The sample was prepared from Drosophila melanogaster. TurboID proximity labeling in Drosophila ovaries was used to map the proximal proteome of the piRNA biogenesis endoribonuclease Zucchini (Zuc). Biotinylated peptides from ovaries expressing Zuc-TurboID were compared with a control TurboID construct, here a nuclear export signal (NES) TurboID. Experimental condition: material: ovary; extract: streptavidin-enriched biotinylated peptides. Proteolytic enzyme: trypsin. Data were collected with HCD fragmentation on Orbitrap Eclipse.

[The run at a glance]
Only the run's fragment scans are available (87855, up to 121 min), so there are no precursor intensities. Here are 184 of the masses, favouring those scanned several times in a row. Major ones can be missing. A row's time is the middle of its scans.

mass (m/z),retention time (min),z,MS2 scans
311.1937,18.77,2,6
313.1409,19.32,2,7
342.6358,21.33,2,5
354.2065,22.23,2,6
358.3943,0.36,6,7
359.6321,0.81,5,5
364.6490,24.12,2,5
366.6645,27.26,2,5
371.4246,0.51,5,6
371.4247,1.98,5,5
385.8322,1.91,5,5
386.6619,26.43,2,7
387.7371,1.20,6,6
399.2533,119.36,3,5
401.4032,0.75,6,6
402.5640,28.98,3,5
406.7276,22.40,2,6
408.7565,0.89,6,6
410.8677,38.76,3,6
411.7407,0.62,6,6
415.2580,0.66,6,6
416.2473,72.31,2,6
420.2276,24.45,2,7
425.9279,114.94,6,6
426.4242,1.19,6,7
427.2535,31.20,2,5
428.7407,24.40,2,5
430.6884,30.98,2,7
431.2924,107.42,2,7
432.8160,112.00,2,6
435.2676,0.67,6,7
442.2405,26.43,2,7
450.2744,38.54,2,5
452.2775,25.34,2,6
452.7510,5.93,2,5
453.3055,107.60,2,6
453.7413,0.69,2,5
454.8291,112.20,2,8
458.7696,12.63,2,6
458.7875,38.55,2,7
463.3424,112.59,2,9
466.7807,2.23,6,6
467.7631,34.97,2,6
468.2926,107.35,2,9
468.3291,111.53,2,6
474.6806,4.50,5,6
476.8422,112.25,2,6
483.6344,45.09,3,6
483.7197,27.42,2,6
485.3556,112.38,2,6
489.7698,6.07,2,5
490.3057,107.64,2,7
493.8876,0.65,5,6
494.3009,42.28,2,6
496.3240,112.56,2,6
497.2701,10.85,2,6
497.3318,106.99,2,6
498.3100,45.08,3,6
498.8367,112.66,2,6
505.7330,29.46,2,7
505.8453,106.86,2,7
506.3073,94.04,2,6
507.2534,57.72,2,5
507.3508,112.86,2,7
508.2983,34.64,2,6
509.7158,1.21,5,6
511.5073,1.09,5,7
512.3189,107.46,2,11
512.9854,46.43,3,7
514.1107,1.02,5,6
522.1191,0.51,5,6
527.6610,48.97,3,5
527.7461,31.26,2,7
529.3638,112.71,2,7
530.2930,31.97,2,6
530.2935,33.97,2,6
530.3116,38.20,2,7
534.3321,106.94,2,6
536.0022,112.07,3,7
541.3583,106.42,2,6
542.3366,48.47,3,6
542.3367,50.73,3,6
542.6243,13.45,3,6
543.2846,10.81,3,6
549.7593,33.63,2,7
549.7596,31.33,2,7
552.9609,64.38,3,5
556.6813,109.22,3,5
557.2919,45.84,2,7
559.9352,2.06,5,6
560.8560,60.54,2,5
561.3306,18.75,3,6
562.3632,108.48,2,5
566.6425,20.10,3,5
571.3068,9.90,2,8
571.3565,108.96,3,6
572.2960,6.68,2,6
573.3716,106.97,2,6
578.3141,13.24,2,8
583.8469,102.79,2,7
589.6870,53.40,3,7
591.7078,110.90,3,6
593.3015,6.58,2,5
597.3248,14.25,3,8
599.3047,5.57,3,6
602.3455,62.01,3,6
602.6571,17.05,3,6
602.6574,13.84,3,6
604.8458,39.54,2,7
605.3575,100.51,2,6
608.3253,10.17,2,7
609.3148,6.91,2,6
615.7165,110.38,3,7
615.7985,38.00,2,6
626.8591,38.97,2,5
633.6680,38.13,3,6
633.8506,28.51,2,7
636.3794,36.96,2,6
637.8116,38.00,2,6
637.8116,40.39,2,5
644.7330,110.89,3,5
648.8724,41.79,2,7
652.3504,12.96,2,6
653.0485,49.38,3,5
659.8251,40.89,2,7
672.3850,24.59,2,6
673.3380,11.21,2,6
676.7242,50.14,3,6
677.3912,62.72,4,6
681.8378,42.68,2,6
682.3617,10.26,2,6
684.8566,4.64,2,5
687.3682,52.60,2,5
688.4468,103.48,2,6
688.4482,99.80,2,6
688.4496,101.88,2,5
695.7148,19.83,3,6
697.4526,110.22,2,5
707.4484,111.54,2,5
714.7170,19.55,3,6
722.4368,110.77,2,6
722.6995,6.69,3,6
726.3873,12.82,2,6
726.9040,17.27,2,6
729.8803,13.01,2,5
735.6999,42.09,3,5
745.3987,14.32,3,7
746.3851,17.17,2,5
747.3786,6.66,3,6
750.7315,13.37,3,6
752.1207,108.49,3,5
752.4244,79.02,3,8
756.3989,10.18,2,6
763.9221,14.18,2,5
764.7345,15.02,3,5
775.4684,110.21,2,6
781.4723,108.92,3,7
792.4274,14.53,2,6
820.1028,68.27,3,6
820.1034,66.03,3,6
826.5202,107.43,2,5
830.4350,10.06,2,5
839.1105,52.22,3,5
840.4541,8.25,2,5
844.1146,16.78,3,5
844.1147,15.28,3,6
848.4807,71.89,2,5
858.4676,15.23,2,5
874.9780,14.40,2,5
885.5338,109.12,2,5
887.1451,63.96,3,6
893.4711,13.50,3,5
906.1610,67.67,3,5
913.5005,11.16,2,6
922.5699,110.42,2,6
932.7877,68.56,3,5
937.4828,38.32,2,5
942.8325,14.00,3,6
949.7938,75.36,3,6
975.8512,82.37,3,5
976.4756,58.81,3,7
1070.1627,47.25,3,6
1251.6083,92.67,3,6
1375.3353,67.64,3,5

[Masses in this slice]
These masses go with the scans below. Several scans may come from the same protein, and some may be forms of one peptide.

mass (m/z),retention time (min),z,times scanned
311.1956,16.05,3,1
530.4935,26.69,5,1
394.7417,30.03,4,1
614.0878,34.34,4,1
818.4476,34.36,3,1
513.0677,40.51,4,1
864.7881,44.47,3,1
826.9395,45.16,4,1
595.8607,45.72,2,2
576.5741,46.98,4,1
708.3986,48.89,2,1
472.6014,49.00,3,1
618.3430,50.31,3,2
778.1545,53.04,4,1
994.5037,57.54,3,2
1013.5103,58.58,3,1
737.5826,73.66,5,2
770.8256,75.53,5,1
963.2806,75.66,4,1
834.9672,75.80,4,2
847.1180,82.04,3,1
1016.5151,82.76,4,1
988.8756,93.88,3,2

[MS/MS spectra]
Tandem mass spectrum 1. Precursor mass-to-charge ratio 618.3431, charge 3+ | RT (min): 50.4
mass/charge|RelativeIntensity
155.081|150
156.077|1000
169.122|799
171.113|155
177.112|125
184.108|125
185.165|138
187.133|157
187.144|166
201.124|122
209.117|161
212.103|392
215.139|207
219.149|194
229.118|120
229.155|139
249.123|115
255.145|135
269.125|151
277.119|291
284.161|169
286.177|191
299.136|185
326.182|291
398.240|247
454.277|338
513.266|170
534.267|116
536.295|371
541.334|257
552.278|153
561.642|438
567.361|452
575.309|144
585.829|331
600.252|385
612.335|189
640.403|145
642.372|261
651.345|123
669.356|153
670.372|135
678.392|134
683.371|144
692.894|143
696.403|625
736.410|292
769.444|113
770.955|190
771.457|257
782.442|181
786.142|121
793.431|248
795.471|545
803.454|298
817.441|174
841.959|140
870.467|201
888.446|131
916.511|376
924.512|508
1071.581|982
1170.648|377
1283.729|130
Ranking:
* IGPNSTLVFEVELKAVH [firm]
From: 39 kDa FK506-binding nuclear protein (Fkbp39, P54397)
Peak identities: 156.077 is y1 | 255.145 is y2 | 326.182 is y3 | 454.277 is y4 | 567.361 is y5 | 696.403 is y6 | 795.471 is y7 | 398.240 is y7 2+ | 924.512 is y8 | 1071.581 is y9 | 536.295 is y9 2+ | 1170.648 is y10 | 585.829 is y10 2+ | 1283.729 is y11 | 642.372 is y11 2+ | 692.894 is y12 2+ | 736.410 is y13 2+ | 793.431 is y14 2+ | 841.959 is y15 2+ | 561.642 is y15 3+ | 870.467 is y16 2+ | 171.113 is b2 | 683.371 is b7 | 782.442 is b8 | 678.392 is y6-H2O | 552.278 is b6-H2O | 612.335 is p-H2O 3+ | 155.081 is internal-GP | 184.108 is internal-PN-CO | 187.144 is internal-TL-CO | 201.124 is internal-EV-CO | 212.103 is internal-PN | 215.139 is internal-TL | 229.118 is internal-EV | 249.123 is internal-FE-CO | 269.125 is internal-GPN | 277.119 is internal-FE | 299.136 is internal-PNS | 513.266 is internal-PNSTL

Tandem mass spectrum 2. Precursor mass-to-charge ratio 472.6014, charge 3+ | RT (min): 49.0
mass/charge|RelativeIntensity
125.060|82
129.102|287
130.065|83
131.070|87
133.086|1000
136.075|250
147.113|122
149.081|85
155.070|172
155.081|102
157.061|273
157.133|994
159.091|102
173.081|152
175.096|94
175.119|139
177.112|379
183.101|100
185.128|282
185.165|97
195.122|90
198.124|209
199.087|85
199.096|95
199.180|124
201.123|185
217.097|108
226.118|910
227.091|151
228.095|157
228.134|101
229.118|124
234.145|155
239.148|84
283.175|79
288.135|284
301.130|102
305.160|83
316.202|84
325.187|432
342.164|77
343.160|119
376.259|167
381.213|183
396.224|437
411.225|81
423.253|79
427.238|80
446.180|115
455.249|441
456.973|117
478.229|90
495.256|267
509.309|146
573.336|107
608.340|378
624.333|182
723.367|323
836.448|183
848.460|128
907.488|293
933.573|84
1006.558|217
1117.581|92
Ranking:
* AIPQVALDLNFSK [firm]
From: 39 kDa FK506-binding nuclear protein (Fkbp39, P54397)
Peak identities: 147.113 is y1 | 234.145 is y2 | 381.213 is y3 | 495.256 is y4 | 608.340 is y5 | 723.367 is y6 | 836.448 is y7 | 907.488 is y8 | 1006.558 is y9 | 411.225 is y11 3+ | 185.128 is b2 | 509.309 is b5 | 129.102 is y1-H2O | 478.229 is y4-NH3 | 1117.581 is y10-NH3 | 157.133 is a2 | 325.187 is internal-PQV | 343.160 is internal-DLN | 396.224 is internal-PQVA | 624.333 is internal-PQVALD

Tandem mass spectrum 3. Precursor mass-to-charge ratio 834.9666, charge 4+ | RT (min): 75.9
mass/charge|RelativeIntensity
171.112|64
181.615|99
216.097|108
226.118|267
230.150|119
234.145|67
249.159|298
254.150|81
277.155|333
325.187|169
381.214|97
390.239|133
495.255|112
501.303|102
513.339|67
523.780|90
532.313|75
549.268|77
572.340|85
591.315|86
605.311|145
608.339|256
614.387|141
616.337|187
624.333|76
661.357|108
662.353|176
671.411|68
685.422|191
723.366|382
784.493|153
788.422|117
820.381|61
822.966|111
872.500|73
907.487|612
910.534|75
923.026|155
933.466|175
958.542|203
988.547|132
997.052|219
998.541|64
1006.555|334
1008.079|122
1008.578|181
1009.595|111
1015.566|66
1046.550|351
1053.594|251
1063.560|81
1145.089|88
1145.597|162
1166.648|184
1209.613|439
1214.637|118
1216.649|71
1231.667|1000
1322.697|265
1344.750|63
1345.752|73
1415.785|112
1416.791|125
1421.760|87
Compared with scan 2, this peptide measures about 1921.05 Da heavier. The peaks in common include scan 2's y2, y3, y4, y5, y6, y8 and y9.
Ranking:
* LYLAAEKQEYIVATVTKAIPQVALDLNFSK [firm]
From: 39 kDa FK506-binding nuclear protein (Fkbp39, P54397)
Peak identities: 234.145 is y2 | 381.214 is y3 | 495.255 is y4 | 608.339 is y5 | 723.366 is y6 | 907.487 is y8 | 1006.555 is y9 | 1231.667 is y11 | 616.337 is y11 2+ | 1344.750 is y12 | 1415.785 is y13 | 822.966 is y15 2+ | 872.500 is y16 2+ | 923.026 is y17 2+ | 958.542 is y18 2+ | 1008.079 is y19 2+ | 277.155 is b2 | 390.239 is b3 | 532.313 is b5 | 661.357 is b6 | 1046.550 is b9 | 523.780 is b9 2+ | 1209.613 is b10 | 605.311 is b10 2+ | 1322.697 is b11 | 1421.760 is b12 | 997.052 is b18 2+ | 1053.594 is b19 2+ | 591.315 is y5-NH3 | 988.547 is y9-H2O | 1214.637 is y11-NH3 | 788.422 is b14-H2O 2+ | 249.159 is a2 | 171.112 is internal-VA | 226.118 is internal-PQ | 230.150 is internal-TK | 325.187 is internal-PQV | 549.268 is internal-KQEY | 624.333 is internal-PQVALD | 1008.578 is y19 2+ 13C | 1345.752 is y12 13C | 1416.791 is y13 13C

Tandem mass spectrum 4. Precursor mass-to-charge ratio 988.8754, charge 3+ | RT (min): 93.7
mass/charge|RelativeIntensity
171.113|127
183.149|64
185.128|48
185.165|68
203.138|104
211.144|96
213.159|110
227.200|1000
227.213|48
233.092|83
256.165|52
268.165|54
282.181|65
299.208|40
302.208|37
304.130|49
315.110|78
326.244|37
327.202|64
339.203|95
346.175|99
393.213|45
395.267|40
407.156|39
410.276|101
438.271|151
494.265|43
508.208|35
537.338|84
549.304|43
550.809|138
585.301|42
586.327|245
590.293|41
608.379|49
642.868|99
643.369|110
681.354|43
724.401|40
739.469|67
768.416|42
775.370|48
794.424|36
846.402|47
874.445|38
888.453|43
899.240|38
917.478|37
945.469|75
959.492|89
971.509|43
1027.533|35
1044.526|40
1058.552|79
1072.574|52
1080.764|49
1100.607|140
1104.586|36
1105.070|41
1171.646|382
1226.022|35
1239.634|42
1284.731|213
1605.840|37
Ranking:
* IVLGGFSQGGALALYSALTYDQPLAGVVAL [good]
From: palmitoyl-protein hydrolase (CG18815-RA, C0PV64)
Peak identities: 203.138 is y2 | 302.208 is y3 | 739.469 is y8 | 213.159 is b2 | 326.244 is b3 | 1100.607 is b12 | 1171.646 is b13 | 1284.731 is b14 | 185.128 is y2-H2O | 185.165 is a2 | 256.165 is internal-ALA | 282.181 is internal-PLA | 327.202 is internal-VLGG | 339.203 is internal-QPL | 407.156 is internal-YDQ | 438.271 is internal-PLAGV | 537.338 is internal-PLAGVV

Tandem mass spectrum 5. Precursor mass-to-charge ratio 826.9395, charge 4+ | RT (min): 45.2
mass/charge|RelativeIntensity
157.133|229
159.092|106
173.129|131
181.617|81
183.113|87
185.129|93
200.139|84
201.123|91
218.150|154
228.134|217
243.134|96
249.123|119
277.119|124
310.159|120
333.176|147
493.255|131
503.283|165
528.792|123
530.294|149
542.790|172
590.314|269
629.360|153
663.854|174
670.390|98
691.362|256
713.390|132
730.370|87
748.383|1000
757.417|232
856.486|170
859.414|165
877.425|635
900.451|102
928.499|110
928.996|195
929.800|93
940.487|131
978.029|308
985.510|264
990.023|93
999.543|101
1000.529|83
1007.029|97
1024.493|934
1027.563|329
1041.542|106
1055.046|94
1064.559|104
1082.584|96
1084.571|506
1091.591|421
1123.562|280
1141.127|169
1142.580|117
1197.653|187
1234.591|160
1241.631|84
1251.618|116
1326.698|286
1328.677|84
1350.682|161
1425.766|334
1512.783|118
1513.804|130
Ranking:
* LADGTVRSGQVLEVSGSKAVVQVFEGTSGIDAK [firm]
From: V-type proton ATPase subunit B (Vha55, P31409)
Peak identities: 218.150 is y2 | 333.176 is y3 | 503.283 is y5 | 590.314 is y6 | 691.362 is y7 | 748.383 is y8 | 877.425 is y9 | 1024.493 is y10 | 1123.562 is y11 | 1251.618 is y12 | 1350.682 is y13 | 940.487 is y19 2+ | 990.023 is y20 2+ | 1064.559 is y32 3+ | 185.129 is b2 | 713.390 is b7 | 985.510 is b10 | 493.255 is b10 2+ | 1084.571 is b11 | 542.790 is b11 2+ | 1197.653 is b12 | 1326.698 is b13 | 663.854 is b13 2+ | 1425.766 is b14 | 928.499 is b19 2+ | 978.029 is b20 2+ | 1027.563 is b21 2+ | 1091.591 is b22 2+ | 1141.127 is b23 2+ | 200.139 is y2-H2O | 201.123 is y2-NH3 | 730.370 is y8-H2O | 859.414 is y9-H2O | 1234.591 is y12-NH3 | 1082.584 is b22-H2O 2+ | 157.133 is a2 | 228.134 is internal-QV | 243.134 is internal-LE | 249.123 is internal-FE-CO | 277.119 is internal-FE | 928.996 is b19 2+ 13C

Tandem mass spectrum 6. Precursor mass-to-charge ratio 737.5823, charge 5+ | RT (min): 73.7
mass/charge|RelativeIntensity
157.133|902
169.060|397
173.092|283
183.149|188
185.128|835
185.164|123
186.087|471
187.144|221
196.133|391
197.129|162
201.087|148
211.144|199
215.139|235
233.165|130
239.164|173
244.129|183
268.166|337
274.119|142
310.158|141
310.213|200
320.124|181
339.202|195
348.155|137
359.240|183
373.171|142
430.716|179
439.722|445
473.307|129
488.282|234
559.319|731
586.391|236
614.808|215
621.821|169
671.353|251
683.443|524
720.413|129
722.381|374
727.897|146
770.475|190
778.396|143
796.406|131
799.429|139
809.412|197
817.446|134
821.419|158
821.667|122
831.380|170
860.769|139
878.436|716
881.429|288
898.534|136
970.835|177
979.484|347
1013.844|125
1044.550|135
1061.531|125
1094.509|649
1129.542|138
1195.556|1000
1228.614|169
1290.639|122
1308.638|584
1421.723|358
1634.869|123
Ranking:
* LALTAAEFLAYQC[Carbamidomethyl]EKHVLVILTDM[Carbamidomethyl]SSYAEALR [speculative]
* LALTAAEFLAYQC[Carbamidomethyl]EKH[Carbamidomethyl]VLVILTDMSSYAEALR [speculative]
* LALTAAEFLAYQC[Carbamidomethyl]EK[Carbamidomethyl]HVLVILTDMSSYAEALR [speculative]
The fragments leave the site open.
From: V-type proton ATPase subunit B (Vha55, P31409), if the peptide is right
Peak identities (best match): 359.240 is y3 | 488.282 is y4 | 559.319 is y5 | 722.381 is y6 | 809.412 is y7 | 185.128 is b2 | 817.446 is b8 | 878.436 is y8-H2O | 439.722 is y8-H2O 2+ | 799.429 is b8-H2O | 157.133 is a2 | 244.129 is internal-TAA | 348.155 is internal-AEF | 373.171 is internal-TAAE

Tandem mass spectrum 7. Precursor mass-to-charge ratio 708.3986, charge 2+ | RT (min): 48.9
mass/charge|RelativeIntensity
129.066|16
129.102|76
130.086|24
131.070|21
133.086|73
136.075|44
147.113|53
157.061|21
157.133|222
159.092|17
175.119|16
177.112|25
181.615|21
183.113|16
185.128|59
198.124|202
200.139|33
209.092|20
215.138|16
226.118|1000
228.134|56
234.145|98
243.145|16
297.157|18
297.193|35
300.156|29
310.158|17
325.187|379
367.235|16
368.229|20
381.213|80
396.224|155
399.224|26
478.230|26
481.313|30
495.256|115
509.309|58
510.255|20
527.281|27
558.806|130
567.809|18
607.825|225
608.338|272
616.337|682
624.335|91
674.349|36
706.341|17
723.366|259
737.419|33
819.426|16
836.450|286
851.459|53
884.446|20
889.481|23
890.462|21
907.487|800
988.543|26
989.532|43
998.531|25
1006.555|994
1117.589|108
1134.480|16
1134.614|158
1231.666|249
The same neutral mass as scan 2, at another charge and at about the same time. Recurring here: that scan's y2, y3, y4, y5, y6, y7, y8 and y9.
Ranking:
* AIPQVALDLNFSK [firm]
From: 39 kDa FK506-binding nuclear protein (Fkbp39, P54397)
Peak identities: 147.113 is y1 | 234.145 is y2 | 381.213 is y3 | 495.256 is y4 | 608.338 is y5 | 723.366 is y6 | 836.450 is y7 | 907.487 is y8 | 1006.555 is y9 | 1134.614 is y10 | 567.809 is y10 2+ | 1231.666 is y11 | 616.337 is y11 2+ | 185.128 is b2 | 509.309 is b5 | 129.102 is y1-H2O | 130.086 is y1-NH3 | 478.230 is y4-NH3 | 706.341 is y6-NH3 | 819.426 is y7-NH3 | 889.481 is y8-H2O | 890.462 is y8-NH3 | 988.543 is y9-H2O | 989.532 is y9-NH3 | 1117.589 is y10-NH3 | 558.806 is y10-H2O 2+ | 607.825 is y11-NH3 2+ | 157.133 is a2 | 481.313 is a5 | 198.124 is internal-PQ-CO | 200.139 is internal-QV-CO | 226.118 is internal-PQ | 228.134 is internal-QV | 300.156 is internal-ALD | 325.187 is internal-PQV | 396.224 is internal-PQVA | 399.224 is internal-VALD | 624.335 is internal-PQVALD

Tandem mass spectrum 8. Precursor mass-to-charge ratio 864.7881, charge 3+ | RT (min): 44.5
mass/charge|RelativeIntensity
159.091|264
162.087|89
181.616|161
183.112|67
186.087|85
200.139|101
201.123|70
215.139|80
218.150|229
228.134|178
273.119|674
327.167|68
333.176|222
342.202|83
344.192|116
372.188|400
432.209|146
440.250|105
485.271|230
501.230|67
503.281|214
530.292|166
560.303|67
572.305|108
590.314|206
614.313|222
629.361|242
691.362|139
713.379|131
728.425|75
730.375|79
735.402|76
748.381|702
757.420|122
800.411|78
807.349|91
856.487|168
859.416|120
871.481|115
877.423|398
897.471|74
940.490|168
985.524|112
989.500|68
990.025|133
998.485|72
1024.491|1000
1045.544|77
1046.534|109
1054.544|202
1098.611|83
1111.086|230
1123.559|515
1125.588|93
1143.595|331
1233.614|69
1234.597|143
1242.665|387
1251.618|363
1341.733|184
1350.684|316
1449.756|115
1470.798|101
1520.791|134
Compared with scan 5, the neutral mass is about 712.39 Da lighter. The peaks in common include that scan's y8, y9, y10, y11, y12, y13, y19 2+ and y20 2+. Shifted by that mass: scan 5's b10 to 273.119 (b3 here), b11 to 372.188 (b4 here), b12 to 485.271 (b5 here), b13 to 614.313 (b6 here), b14 to 713.379 (b7 here).
Ranking:
* SGQVLEVSGSKAVVQVFEGTSGIDAK [firm]
From: V-type proton ATPase subunit B (Vha55, P31409)
Peak identities: 218.150 is y2 | 333.176 is y3 | 503.281 is y5 | 590.314 is y6 | 691.362 is y7 | 748.381 is y8 | 877.423 is y9 | 1024.491 is y10 | 1123.559 is y11 | 1251.618 is y12 | 1350.684 is y13 | 1449.756 is y14 | 1520.791 is y15 | 940.490 is y19 2+ | 990.025 is y20 2+ | 1054.544 is y21 2+ | 1111.086 is y22 2+ | 273.119 is b3 | 372.188 is b4 | 485.271 is b5 | 614.313 is b6 | 713.379 is b7 | 800.411 is b8 | 1143.595 is b12 | 572.305 is b12 2+ | 1242.665 is b13 | 1341.733 is b14 | 735.402 is b15 2+ | 1045.544 is b21 2+ | 200.139 is y2-H2O | 201.123 is y2-NH3 | 730.375 is y8-H2O | 859.416 is y9-H2O | 1233.614 is y12-H2O | 1234.597 is y12-NH3 | 1125.588 is b12-H2O | 344.192 is a4 | 186.087 is internal-GQ | 228.134 is internal-QV | 342.202 is internal-VLE

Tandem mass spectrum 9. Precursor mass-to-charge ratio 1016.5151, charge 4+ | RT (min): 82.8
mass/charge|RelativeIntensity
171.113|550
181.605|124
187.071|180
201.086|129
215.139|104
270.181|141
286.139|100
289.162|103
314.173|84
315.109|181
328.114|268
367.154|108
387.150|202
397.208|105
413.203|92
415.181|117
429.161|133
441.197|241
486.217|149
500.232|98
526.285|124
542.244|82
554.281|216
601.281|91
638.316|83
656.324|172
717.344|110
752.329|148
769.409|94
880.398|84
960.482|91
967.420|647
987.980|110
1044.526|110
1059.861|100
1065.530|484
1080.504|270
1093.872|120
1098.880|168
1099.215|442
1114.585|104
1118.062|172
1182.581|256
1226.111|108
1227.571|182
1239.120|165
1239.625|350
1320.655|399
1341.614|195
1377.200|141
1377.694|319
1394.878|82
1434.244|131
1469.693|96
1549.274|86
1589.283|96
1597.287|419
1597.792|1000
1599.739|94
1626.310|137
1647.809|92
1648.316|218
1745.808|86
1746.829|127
Ranking:
* AVVGEEALTPDDLLYLEFLTKFEKNFISQGNYENR [firm]
From: V-type proton ATPase subunit B (Vha55, P31409)
Peak identities: 289.162 is y2 | 752.329 is y6 | 880.398 is y7 | 967.420 is y8 | 1080.504 is y9 | 1227.571 is y10 | 1341.614 is y11 | 1745.808 is y14 | 987.980 is y16 2+ | 1044.526 is y17 2+ | 1118.062 is y18 2+ | 1182.581 is y19 2+ | 1239.120 is y20 2+ | 1320.655 is y21 2+ | 1377.200 is y22 2+ | 1597.287 is y26 2+ | 1647.809 is y27 2+ | 1098.880 is y27 3+ | 171.113 is b2 | 270.181 is b3 | 656.324 is b7 | 769.409 is b8 | 638.316 is b7-H2O | 187.071 is internal-GE | 201.086 is internal-EA | 215.139 is internal-LT | 286.139 is internal-VGE | 314.173 is internal-EAL | 328.114 is internal-PDD | 387.150 is internal-GEEA | 415.181 is internal-VGEE | 429.161 is internal-TPDD | 441.197 is internal-PDDL | 554.281 is internal-PDDLL | 717.344 is internal-PDDLLY | 1099.215 is y27 3+ 13C | 1239.625 is y20 2+ 13C | 1377.694 is y22 2+ 13C | 1597.792 is y26 2+ 13C | 1648.316 is y27 2+ 13C

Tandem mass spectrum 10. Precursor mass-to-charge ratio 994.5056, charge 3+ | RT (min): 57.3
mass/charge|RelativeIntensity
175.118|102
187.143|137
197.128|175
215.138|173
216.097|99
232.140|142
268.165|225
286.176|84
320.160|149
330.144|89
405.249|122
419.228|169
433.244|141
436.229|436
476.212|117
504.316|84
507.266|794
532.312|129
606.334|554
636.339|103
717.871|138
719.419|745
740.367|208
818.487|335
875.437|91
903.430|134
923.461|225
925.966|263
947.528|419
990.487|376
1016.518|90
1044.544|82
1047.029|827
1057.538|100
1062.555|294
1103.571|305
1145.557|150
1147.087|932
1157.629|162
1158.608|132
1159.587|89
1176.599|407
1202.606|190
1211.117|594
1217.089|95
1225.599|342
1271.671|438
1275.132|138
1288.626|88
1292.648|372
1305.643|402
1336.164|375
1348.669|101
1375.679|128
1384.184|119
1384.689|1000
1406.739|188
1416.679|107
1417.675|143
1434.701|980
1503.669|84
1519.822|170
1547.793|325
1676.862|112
Ranking:
* ITAFVPRDGSLNYIEENDEVLVAGFGR [firm]
From: Small ribosomal subunit protein uS12 (RpS23, Q8T3U2)
Peak identities: 175.118 is y1 | 232.140 is y2 | 436.229 is y4 | 507.266 is y5 | 606.334 is y6 | 719.419 is y7 | 818.487 is y8 | 947.528 is y9 | 1062.555 is y10 | 1176.599 is y11 | 1305.643 is y12 | 1225.599 is y22 2+ | 1275.132 is y23 2+ | 1348.669 is y24 2+ | 1384.184 is y25 2+ | 215.138 is b2 | 286.176 is b3 | 433.244 is b4 | 532.312 is b5 | 1044.544 is b10 | 1157.629 is b11 | 1271.671 is b12 | 636.339 is b12 2+ | 717.871 is b13 2+ | 1676.862 is b15 | 1375.679 is b25 2+ | 1416.679 is y13-H2O | 1217.089 is y22-NH3 2+ | 197.128 is b2-H2O | 268.165 is b3-H2O | 187.143 is a2 | 405.249 is a4 | 504.316 is a5 | 320.160 is internal-TAF | 419.228 is internal-TAFV | 1417.675 is y13-H2O 13C

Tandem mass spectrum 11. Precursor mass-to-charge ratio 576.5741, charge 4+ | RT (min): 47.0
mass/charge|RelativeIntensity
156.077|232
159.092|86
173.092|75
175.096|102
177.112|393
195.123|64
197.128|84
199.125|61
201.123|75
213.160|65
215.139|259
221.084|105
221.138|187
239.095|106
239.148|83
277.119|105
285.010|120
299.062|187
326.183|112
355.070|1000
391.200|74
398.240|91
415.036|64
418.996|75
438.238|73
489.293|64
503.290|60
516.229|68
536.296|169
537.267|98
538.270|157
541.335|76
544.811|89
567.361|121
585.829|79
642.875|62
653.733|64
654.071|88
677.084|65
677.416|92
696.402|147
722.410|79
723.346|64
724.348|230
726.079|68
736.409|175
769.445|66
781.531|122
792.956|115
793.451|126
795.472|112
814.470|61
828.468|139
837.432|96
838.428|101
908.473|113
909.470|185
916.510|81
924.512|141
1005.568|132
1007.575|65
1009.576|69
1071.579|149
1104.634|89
Against scan 1, the neutral mass is about 450.26 Da heavier. The peaks in common include that scan's y6, y7, y7 2+, y8, y9, y9 2+, y10 2+ and y13 2+.
Ranking:
* GAPPKIGPNSTLVFEVELKAVH [good]
From: 39 kDa FK506-binding nuclear protein (Fkbp39, P54397)
Peak identities: 156.077 is y1 | 326.183 is y3 | 567.361 is y5 | 696.402 is y6 | 795.472 is y7 | 398.240 is y7 2+ | 924.512 is y8 | 1071.579 is y9 | 536.296 is y9 2+ | 585.829 is y10 2+ | 736.409 is y13 2+ | 916.510 is b18-H2O 2+

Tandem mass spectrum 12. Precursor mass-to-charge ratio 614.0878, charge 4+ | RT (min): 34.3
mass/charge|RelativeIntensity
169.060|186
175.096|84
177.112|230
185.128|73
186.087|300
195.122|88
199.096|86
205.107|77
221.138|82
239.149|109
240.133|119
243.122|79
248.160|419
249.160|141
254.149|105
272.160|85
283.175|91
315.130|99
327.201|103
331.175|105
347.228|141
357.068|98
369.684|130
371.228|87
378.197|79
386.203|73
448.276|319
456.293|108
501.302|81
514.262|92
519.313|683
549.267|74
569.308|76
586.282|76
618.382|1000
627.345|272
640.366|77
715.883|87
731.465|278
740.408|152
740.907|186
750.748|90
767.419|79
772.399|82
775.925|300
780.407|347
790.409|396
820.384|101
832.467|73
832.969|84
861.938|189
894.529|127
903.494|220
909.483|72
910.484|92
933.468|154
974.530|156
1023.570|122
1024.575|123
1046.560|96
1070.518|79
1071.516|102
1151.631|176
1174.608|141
Ranking:
* GQEAKLYLAAEKQEYIVATVTK [firm]
From: 39 kDa FK506-binding nuclear protein (Fkbp39, P54397)
Peak identities: 248.160 is y2 | 347.228 is y3 | 448.276 is y4 | 519.313 is y5 | 618.382 is y6 | 731.465 is y7 | 894.529 is y8 | 1023.570 is y9 | 1151.631 is y10 | 640.366 is y11 2+ | 740.408 is y13 2+ | 775.925 is y14 2+ | 832.467 is y15 2+ | 186.087 is b2 | 315.130 is b3 | 514.262 is b5 | 627.345 is b6 | 790.409 is b7 | 903.494 is b8 | 974.530 is b9 | 1174.608 is b11 | 715.883 is b13 2+ | 780.407 is b14 2+ | 861.938 is b15 2+ | 501.302 is y5-H2O | 169.060 is b2-NH3 | 772.399 is b7-H2O | 909.483 is b16-H2O 2+ | 185.128 is internal-LA | 254.149 is internal-VAT-H2O | 272.160 is internal-VAT | 371.228 is internal-VATV | 386.203 is internal-EKQ | 549.267 is internal-KQEY | 740.907 is y13 2+ 13C | 832.969 is y15 2+ 13C | 1024.575 is y9 13C

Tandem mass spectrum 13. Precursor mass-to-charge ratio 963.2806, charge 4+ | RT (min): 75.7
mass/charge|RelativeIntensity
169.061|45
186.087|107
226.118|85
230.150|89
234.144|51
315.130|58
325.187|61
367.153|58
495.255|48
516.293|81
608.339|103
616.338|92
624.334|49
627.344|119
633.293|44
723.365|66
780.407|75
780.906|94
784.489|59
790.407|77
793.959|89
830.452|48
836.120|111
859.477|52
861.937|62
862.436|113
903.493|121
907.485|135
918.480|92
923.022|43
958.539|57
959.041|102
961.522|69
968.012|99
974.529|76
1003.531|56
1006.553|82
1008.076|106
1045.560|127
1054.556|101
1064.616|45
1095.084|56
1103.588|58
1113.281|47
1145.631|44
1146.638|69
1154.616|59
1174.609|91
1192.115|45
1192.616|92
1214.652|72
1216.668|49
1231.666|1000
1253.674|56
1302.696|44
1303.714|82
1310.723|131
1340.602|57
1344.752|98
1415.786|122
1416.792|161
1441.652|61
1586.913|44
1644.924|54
Relative to scan 3, the neutral mass is about 513.26 Da heavier. Recurring here: scan 3's y9, y11, y11 2+, y12, y13, y17 2+, y18 2+ and y19 2+. Shifted by that mass, divided by the ion's charge: scan 3's b2 to 790.407 (b7 here), b3 to 903.493 (b8 here), b5 to 1045.560 (b10 here), b6 to 1174.609 (b11 here), b9 2+ to 780.407 (b14 2+ here).
Ranking:
* GQEAKLYLAAEKQEYIVATVTKAIPQVALDLNFSK [firm]
From: 39 kDa FK506-binding nuclear protein (Fkbp39, P54397)
Peak identities: 234.144 is y2 | 495.255 is y4 | 608.339 is y5 | 723.365 is y6 | 907.485 is y8 | 1006.553 is y9 | 1231.666 is y11 | 616.338 is y11 2+ | 1344.752 is y12 | 1415.786 is y13 | 1644.924 is y15 | 923.022 is y17 2+ | 958.539 is y18 2+ | 1008.076 is y19 2+ | 1064.616 is y20 2+ | 186.087 is b2 | 315.130 is b3 | 627.344 is b6 | 790.407 is b7 | 903.493 is b8 | 974.529 is b9 | 1045.560 is b10 | 1174.609 is b11 | 1302.696 is b12 | 780.407 is b14 2+ | 861.937 is b15 2+ | 918.480 is b16 2+ | 968.012 is b17 2+ | 1003.531 is b18 2+ | 1103.588 is b20 2+ | 1253.674 is b23 2+ | 836.120 is b23 3+ | 169.061 is b2-NH3 | 1095.084 is b20-NH3 2+ | 226.118 is internal-PQ | 230.150 is internal-TK | 325.187 is internal-PQV | 624.334 is internal-PQVALD | 780.906 is b14 2+ 13C | 862.436 is b15 2+ 13C | 959.041 is y18 2+ 13C | 1416.792 is y13 13C

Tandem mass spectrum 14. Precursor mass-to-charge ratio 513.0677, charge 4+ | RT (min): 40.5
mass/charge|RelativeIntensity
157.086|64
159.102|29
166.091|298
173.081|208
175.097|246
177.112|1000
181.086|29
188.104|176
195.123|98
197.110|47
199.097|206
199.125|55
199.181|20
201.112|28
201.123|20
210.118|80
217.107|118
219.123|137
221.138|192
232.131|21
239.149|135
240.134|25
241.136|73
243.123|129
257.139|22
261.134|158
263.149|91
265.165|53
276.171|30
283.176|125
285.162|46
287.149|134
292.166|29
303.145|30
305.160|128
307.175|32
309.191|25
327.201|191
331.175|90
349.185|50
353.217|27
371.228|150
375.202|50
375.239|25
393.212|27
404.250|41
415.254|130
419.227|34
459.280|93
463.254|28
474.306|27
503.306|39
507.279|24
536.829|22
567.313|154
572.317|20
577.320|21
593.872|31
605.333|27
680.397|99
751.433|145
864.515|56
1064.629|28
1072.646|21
Ranking:
* FKVVKVANVSLLALYKEK [good]
From: Small ribosomal subunit protein uS12 (RpS23, Q8T3U2)
Peak identities: 404.250 is y3 | 567.313 is y4 | 680.397 is y5 | 751.433 is y6 | 864.515 is y7 | 1064.629 is y9 | 276.171 is b2 | 375.239 is b3 | 474.306 is b4 | 1072.646 is b10 | 536.829 is b10 2+

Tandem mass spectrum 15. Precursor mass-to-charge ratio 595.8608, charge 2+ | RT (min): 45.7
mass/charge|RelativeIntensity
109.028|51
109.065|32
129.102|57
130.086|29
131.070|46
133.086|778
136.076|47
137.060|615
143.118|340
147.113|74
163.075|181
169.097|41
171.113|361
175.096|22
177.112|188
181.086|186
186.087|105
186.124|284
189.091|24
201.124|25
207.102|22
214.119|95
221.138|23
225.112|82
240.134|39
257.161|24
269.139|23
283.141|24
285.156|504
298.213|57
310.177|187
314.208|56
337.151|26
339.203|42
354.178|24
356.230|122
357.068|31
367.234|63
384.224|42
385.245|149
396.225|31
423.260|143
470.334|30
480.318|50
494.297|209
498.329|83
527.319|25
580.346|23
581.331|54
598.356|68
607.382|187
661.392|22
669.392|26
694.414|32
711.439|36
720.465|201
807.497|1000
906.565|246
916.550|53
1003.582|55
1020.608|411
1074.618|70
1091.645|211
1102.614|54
Ranking:
* VANVSLLALYK [firm]
From: Small ribosomal subunit protein uS12 (RpS23, Q8T3U2)
Peak identities: 147.113 is y1 | 310.177 is y2 | 423.260 is y3 | 494.297 is y4 | 607.382 is y5 | 720.465 is y6 | 807.497 is y7 | 906.565 is y8 | 1020.608 is y9 | 1091.645 is y10 | 171.113 is b2 | 285.156 is b3 | 384.224 is b4 | 129.102 is y1-H2O | 130.086 is y1-NH3 | 1003.582 is y9-NH3 | 1074.618 is y10-NH3 | 143.118 is a2 | 257.161 is a3 | 356.230 is a4 | 186.087 is internal-AN | 186.124 is internal-NV-CO | 201.124 is internal-SL | 214.119 is internal-NV | 298.213 is internal-LLA | 314.208 is internal-SLL | 385.245 is internal-SLLA | 136.076 is immonium Y

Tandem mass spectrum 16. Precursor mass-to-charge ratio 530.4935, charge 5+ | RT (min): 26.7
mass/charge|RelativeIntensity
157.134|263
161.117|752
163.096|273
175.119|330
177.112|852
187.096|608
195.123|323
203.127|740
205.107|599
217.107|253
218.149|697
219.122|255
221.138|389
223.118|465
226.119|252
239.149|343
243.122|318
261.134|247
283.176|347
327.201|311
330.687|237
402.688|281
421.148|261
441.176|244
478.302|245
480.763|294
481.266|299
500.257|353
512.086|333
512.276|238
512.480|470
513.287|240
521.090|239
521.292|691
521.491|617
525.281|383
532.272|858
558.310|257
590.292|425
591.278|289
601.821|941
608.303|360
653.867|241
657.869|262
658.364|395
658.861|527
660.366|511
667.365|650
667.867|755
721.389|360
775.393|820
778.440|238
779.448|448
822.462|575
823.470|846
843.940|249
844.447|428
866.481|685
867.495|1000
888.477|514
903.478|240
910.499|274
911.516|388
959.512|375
Ranking:
* KYSQTIIKSFHISGVALDKGQEAK [firm]
From: 39 kDa FK506-binding nuclear protein (Fkbp39, P54397)
Peak identities: 218.149 is y2 | 532.272 is y5 | 660.366 is y6 | 330.687 is y6 2+ | 775.393 is y7 | 888.477 is y8 | 959.512 is y9 | 558.310 is y11 2+ | 601.821 is y12 2+ | 658.364 is y13 2+ | 843.940 is y16 2+ | 608.303 is b5 | 721.389 is b6 | 667.365 is b11 2+ | 590.292 is b5-H2O | 591.278 is b5-NH3 | 500.257 is internal-KSFH | 658.861 is y13 2+ 13C | 667.867 is b11 2+ 13C | 844.447 is y16 2+ 13C

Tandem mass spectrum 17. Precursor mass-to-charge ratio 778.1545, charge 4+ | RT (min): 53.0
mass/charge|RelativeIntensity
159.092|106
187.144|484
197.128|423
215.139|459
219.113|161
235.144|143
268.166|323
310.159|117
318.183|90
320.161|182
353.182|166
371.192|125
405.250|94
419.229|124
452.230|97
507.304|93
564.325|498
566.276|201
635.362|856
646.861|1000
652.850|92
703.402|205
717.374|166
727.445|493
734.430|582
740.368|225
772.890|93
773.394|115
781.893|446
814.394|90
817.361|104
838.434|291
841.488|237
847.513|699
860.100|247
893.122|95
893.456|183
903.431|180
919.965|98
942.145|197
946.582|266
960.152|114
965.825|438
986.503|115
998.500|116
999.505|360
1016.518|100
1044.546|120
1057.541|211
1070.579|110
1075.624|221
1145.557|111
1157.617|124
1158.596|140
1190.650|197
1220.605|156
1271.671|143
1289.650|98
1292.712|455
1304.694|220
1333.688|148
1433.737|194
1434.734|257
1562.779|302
Relative to scan 10, this peptide measures about 128.09 Da heavier. Recurring here: that scan's b2, b10 and b12. Moved by the same mass: scan 10's y4 to 564.325 (y5 here), y5 to 635.362 (y6 here), y6 to 734.430 (y7 here), y7 to 847.513 (y8 here), y8 to 946.582 (y9 here).
Ranking:
* ITAFVPRDGSLNYIEENDEVLVAGFGRK [firm]
From: Small ribosomal subunit protein uS12 (RpS23, Q8T3U2)
Peak identities: 507.304 is y4 | 564.325 is y5 | 635.362 is y6 | 318.183 is y6 2+ | 734.430 is y7 | 847.513 is y8 | 946.582 is y9 | 1075.624 is y10 | 1190.650 is y11 | 1304.694 is y12 | 652.850 is y12 2+ | 1433.737 is y13 | 717.374 is y13 2+ | 1562.779 is y14 | 781.893 is y14 2+ | 838.434 is y15 2+ | 919.965 is y16 2+ | 1289.650 is y23 2+ | 860.100 is y23 3+ | 893.122 is y24 3+ | 942.145 is y25 3+ | 965.825 is y26 3+ | 999.505 is y27 3+ | 215.139 is b2 | 1044.546 is b10 | 1271.671 is b12 | 1434.734 is b13 | 772.890 is y14-H2O 2+ | 197.128 is b2-H2O | 268.166 is b3-H2O | 187.144 is a2 | 219.113 is internal-AF | 320.161 is internal-TAF | 419.229 is internal-TAFV | 773.394 is y14-H2O 2+ 13C | 893.456 is y24 3+ 13C

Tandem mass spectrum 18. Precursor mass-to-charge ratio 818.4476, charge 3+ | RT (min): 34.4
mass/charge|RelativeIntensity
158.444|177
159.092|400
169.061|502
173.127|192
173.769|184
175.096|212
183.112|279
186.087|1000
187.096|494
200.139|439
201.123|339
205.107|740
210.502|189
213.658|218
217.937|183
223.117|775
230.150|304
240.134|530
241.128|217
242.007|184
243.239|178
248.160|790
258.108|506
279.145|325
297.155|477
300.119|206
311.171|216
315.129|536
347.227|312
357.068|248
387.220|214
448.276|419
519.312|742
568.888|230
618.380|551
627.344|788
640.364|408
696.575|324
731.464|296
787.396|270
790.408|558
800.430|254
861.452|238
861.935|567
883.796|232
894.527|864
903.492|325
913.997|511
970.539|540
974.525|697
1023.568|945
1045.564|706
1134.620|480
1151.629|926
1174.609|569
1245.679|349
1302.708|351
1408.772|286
Same neutral mass as scan 12, at another charge and at about the same time. Recurring here: that scan's y4, y5, y6, y7, y8, y9, y10 and y11 2+.
Ranking:
* GQEAKLYLAAEKQEYIVATVTK [firm]
From: 39 kDa FK506-binding nuclear protein (Fkbp39, P54397)
Peak identities: 248.160 is y2 | 347.227 is y3 | 448.276 is y4 | 519.312 is y5 | 618.380 is y6 | 731.464 is y7 | 894.527 is y8 | 1023.568 is y9 | 1151.629 is y10 | 640.364 is y11 2+ | 1408.772 is y12 | 913.997 is y16 2+ | 970.539 is y17 2+ | 1134.620 is y20 2+ | 186.087 is b2 | 315.129 is b3 | 627.344 is b6 | 790.408 is b7 | 903.492 is b8 | 974.525 is b9 | 1045.564 is b10 | 1174.609 is b11 | 1302.708 is b12 | 861.935 is b15 2+ | 230.150 is y2-H2O | 169.061 is b2-NH3 | 173.127 is internal-TV-CO | 183.112 is internal-TV-H2O | 200.139 is internal-AK | 201.123 is internal-TV | 258.108 is internal-QE

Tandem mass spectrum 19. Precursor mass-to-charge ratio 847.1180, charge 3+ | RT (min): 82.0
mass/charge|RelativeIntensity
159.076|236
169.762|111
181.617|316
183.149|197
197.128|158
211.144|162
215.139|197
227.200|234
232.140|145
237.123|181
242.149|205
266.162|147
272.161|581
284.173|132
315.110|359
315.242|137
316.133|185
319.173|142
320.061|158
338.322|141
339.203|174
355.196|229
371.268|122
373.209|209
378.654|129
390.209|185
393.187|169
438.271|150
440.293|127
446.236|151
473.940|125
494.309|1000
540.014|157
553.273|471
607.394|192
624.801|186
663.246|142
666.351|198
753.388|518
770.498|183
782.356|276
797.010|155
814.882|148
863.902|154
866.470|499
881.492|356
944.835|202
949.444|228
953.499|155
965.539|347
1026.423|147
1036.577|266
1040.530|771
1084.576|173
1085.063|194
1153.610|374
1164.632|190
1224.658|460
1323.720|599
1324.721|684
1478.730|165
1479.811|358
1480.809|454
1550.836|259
Ranking:
* SALTYDQPLAGVVALSC[Carbamidomethyl]WLPLHK [firm]
From: palmitoyl-protein hydrolase (CG18815-RA, C0PV64)
Peak identities: 284.173 is y2 | 494.309 is y4 | 607.394 is y5 | 953.499 is y7 | 1040.530 is y8 | 1153.610 is y9 | 1224.658 is y10 | 1323.720 is y11 | 1479.811 is y13 | 1550.836 is y14 | 159.076 is b2 | 272.161 is b3 | 373.209 is b4 | 266.162 is y2-H2O | 355.196 is b4-H2O | 242.149 is internal-LAG | 339.203 is internal-QPL | 438.271 is internal-PLAGV | 1324.721 is y11 13C | 1480.809 is y13 13C

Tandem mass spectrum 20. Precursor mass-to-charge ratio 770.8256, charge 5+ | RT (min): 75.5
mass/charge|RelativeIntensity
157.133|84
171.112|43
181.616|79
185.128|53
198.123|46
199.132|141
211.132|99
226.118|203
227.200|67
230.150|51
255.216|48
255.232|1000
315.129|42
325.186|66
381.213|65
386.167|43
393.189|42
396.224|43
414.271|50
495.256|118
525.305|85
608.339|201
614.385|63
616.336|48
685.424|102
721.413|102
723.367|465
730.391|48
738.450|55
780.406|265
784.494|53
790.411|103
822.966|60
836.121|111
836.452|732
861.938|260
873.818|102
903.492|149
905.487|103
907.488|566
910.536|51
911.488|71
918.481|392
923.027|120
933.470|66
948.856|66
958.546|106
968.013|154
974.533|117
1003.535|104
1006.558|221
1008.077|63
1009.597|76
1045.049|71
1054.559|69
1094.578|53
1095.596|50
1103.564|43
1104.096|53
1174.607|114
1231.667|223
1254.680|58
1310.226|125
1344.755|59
Same neutral mass as scan 13, in a different charge state and at about the same time. Shared peaks include that scan's y8, y9, y11, y11 2+, y12, y17 2+, y18 2+ and y19 2+.
Ranking:
* GQEAKLYLAAEKQEYIVATVTKAIPQVALDLNFSK [firm]
From: 39 kDa FK506-binding nuclear protein (Fkbp39, P54397)
Peak identities: 381.213 is y3 | 495.256 is y4 | 608.339 is y5 | 723.367 is y6 | 836.452 is y7 | 907.488 is y8 | 1006.558 is y9 | 1231.667 is y11 | 616.336 is y11 2+ | 1344.755 is y12 | 822.966 is y15 2+ | 923.027 is y17 2+ | 958.546 is y18 2+ | 1008.077 is y19 2+ | 315.129 is b3 | 386.167 is b4 | 790.411 is b7 | 903.492 is b8 | 974.533 is b9 | 1174.607 is b11 | 780.406 is b14 2+ | 861.938 is b15 2+ | 918.481 is b16 2+ | 968.013 is b17 2+ | 1003.535 is b18 2+ | 836.121 is b23 3+ | 1310.226 is b24 2+ | 873.818 is b24 3+ | 948.856 is b26 3+ | 1045.049 is b19-H2O 2+ | 1094.578 is b20-H2O 2+ | 157.133 is internal-LA-CO | 171.112 is internal-VA | 185.128 is internal-LA | 198.123 is internal-PQ-CO | 226.118 is internal-PQ | 230.150 is internal-TK | 325.186 is internal-PQV | 396.224 is internal-PQVA | 414.271 is internal-TKAI

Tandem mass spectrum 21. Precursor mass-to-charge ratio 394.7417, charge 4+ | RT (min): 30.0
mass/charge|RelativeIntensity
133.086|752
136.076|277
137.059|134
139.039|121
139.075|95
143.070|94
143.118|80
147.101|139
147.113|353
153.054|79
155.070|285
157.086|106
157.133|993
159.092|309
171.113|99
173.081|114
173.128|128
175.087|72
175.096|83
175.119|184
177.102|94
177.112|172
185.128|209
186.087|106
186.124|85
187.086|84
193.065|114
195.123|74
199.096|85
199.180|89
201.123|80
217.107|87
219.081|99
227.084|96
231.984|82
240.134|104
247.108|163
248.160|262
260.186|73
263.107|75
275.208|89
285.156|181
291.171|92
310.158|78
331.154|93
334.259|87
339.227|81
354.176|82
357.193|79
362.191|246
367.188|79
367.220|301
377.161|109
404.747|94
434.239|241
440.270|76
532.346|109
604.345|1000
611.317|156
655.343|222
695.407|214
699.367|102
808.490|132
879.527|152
Compared with scan 15, the neutral mass is about 385.23 Da heavier. The peaks in common include scan 15's b2, b3 and y1. Shifted by that mass: that scan's y2 to 695.407 (y5 here), y3 to 808.490 (y6 here), y4 to 879.527 (y7 here).
Ranking:
* VANVSLLALYKEKK [firm]
From: Small ribosomal subunit protein uS12 (RpS23, Q8T3U2)
Peak identities: 147.113 is y1 | 275.208 is y2 | 532.346 is y4 | 695.407 is y5 | 808.490 is y6 | 404.747 is y6 2+ | 879.527 is y7 | 440.270 is y7 2+ | 171.113 is b2 | 285.156 is b3 | 143.118 is a2 | 136.076 is immonium Y

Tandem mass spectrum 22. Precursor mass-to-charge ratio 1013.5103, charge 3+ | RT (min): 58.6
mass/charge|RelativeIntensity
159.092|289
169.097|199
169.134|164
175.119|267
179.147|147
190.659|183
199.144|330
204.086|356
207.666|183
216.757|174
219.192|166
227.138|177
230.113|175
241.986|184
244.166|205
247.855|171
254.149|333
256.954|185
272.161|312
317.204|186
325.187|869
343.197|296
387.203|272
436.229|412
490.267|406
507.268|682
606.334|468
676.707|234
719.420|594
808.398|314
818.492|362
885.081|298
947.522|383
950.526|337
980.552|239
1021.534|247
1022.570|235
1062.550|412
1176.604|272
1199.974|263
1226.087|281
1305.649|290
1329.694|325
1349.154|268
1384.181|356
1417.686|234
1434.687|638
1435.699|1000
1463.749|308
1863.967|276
Compared with scan 10, the neutral mass is about 57.01 Da heavier. The peaks in common include scan 10's y6, y7, y8, y9, y10, y11, y12 and y25 2+. Shifted by that mass: that scan's b2 to 272.161, b3 to 343.197, b4 to 490.267.
Ranking:
* [Carbamidomethyl]-ITAFVPRDGSLNYIEENDEVLVAGFGR [fair]
From: Small ribosomal subunit protein uS12 (RpS23, Q8T3U2), if the peptide is right
Peak identities: 175.119 is y1 | 436.229 is y4 | 507.268 is y5 | 606.334 is y6 | 719.420 is y7 | 818.492 is y8 | 947.522 is y9 | 1062.550 is y10 | 1176.604 is y11 | 1305.649 is y12 | 1434.687 is y13 | 1384.181 is y25 2+ | 272.161 is b2 | 343.197 is b3 | 490.267 is b4 | 254.149 is b2-H2O | 325.187 is b3-H2O | 244.166 is a2 | 1435.699 is y13 13C

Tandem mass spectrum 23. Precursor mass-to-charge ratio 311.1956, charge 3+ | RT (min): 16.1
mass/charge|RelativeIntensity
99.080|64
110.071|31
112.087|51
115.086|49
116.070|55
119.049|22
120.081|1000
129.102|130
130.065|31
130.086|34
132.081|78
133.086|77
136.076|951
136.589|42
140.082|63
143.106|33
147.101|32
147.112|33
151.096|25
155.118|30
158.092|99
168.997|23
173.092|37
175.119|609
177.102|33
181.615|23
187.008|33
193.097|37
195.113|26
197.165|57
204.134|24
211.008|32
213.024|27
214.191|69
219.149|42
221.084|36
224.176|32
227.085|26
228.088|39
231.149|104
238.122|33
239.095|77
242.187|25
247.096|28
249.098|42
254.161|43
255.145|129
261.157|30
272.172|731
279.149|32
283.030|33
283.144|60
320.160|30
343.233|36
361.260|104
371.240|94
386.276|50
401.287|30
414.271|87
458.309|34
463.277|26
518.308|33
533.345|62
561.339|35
Ranking:
* KITAFVPR [firm]
From: Small ribosomal subunit protein uS12 (RpS23, Q8T3U2)
Peak identities: 175.119 is y1 | 272.172 is y2 | 136.589 is y2 2+ | 371.240 is y3 | 518.308 is y4 | 242.187 is b2 | 343.233 is b3 | 414.271 is b4 | 561.339 is b5 | 158.092 is y1-NH3 | 254.161 is y2-H2O | 255.145 is y2-NH3 | 224.176 is b2-H2O | 214.191 is a2 | 386.276 is a4 | 533.345 is a5 | 173.092 is internal-TA | 320.160 is internal-TAF | 112.087 is immonium R-NH3 | 120.081 is immonium F

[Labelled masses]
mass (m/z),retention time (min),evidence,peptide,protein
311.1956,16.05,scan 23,KITAFVPR,RpS23
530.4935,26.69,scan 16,KYSQTIIKSFHISGVALDKGQEAK,Fkbp39
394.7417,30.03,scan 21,VANVSLLALYKEKK,RpS23
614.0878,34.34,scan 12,GQEAKLYLAAEKQEYIVATVTK,Fkbp39
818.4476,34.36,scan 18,GQEAKLYLAAEKQEYIVATVTK,Fkbp39
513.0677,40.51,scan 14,FKVVKVANVSLLALYKEK,RpS23
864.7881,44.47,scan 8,SGQVLEVSGSKAVVQVFEGTSGIDAK,Vha55
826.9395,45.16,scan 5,LADGTVRSGQVLEVSGSKAVVQVFEGTSGIDAK,Vha55
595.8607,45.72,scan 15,VANVSLLALYK,RpS23
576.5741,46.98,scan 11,GAPPKIGPNSTLVFEVELKAVH,Fkbp39
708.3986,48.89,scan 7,AIPQVALDLNFSK,Fkbp39
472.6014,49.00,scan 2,AIPQVALDLNFSK,Fkbp39
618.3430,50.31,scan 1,IGPNSTLVFEVELKAVH,Fkbp39
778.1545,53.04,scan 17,ITAFVPRDGSLNYIEENDEVLVAGFGRK,RpS23
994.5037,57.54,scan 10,ITAFVPRDGSLNYIEENDEVLVAGFGR,RpS23
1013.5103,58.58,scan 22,[Carbamidomethyl]-ITAFVPRDGSLNYIEENDEVLVAGFGR (uncertain),"RpS23, if the peptide is right"
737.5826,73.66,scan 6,LALTAAEFLAYQC[Carbamidomethyl]EKHVLVILTDM[Carbamidomethyl]SSYAEALR (only a guess),"Vha55, if the peptide is right"
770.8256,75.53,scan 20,GQEAKLYLAAEKQEYIVATVTKAIPQVALDLNFSK,Fkbp39
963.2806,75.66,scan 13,GQEAKLYLAAEKQEYIVATVTKAIPQVALDLNFSK,Fkbp39
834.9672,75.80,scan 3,LYLAAEKQEYIVATVTKAIPQVALDLNFSK,Fkbp39
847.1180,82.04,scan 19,SALTYDQPLAGVVALSC[Carbamidomethyl]WLPLHK,palmitoyl-protein hydrolase (C0PV64)
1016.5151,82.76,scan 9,AVVGEEALTPDDLLYLEFLTKFEKNFISQGNYENR,Vha55
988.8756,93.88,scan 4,IVLGGFSQGGALALYSALTYDQPLAGVVAL,palmitoyl-protein hydrolase (C0PV64)

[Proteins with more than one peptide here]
- Scans 1, 2, 3, 7, 11, 12, 13, 16, 18 and 20: 7 peptides of 39 kDa FK506-binding nuclear protein (Fkbp39, P54397). These scans cover residues 14-67 and 336-357 of its 357 residues.
- Scans 4 and 19: 2 peptides of palmitoyl-protein hydrolase (CG18815-RA, C0PV64). These scans cover residues 106-143 of its 279 residues.
- Scans 5, 8 and 9: 3 peptides of V-type proton ATPase subunit B (Vha55, P31409). These scans cover residues 55-87 and 417-451 of its 490 residues. Scan 6 may belong here too.
- Scans 10, 14, 15, 17, 21 and 23: 6 peptides of Small ribosomal subunit protein uS12 (RpS23, Q8T3U2). These scans cover residues 80-108 and 120-138 of its 143 residues. Scan 22 may belong here too.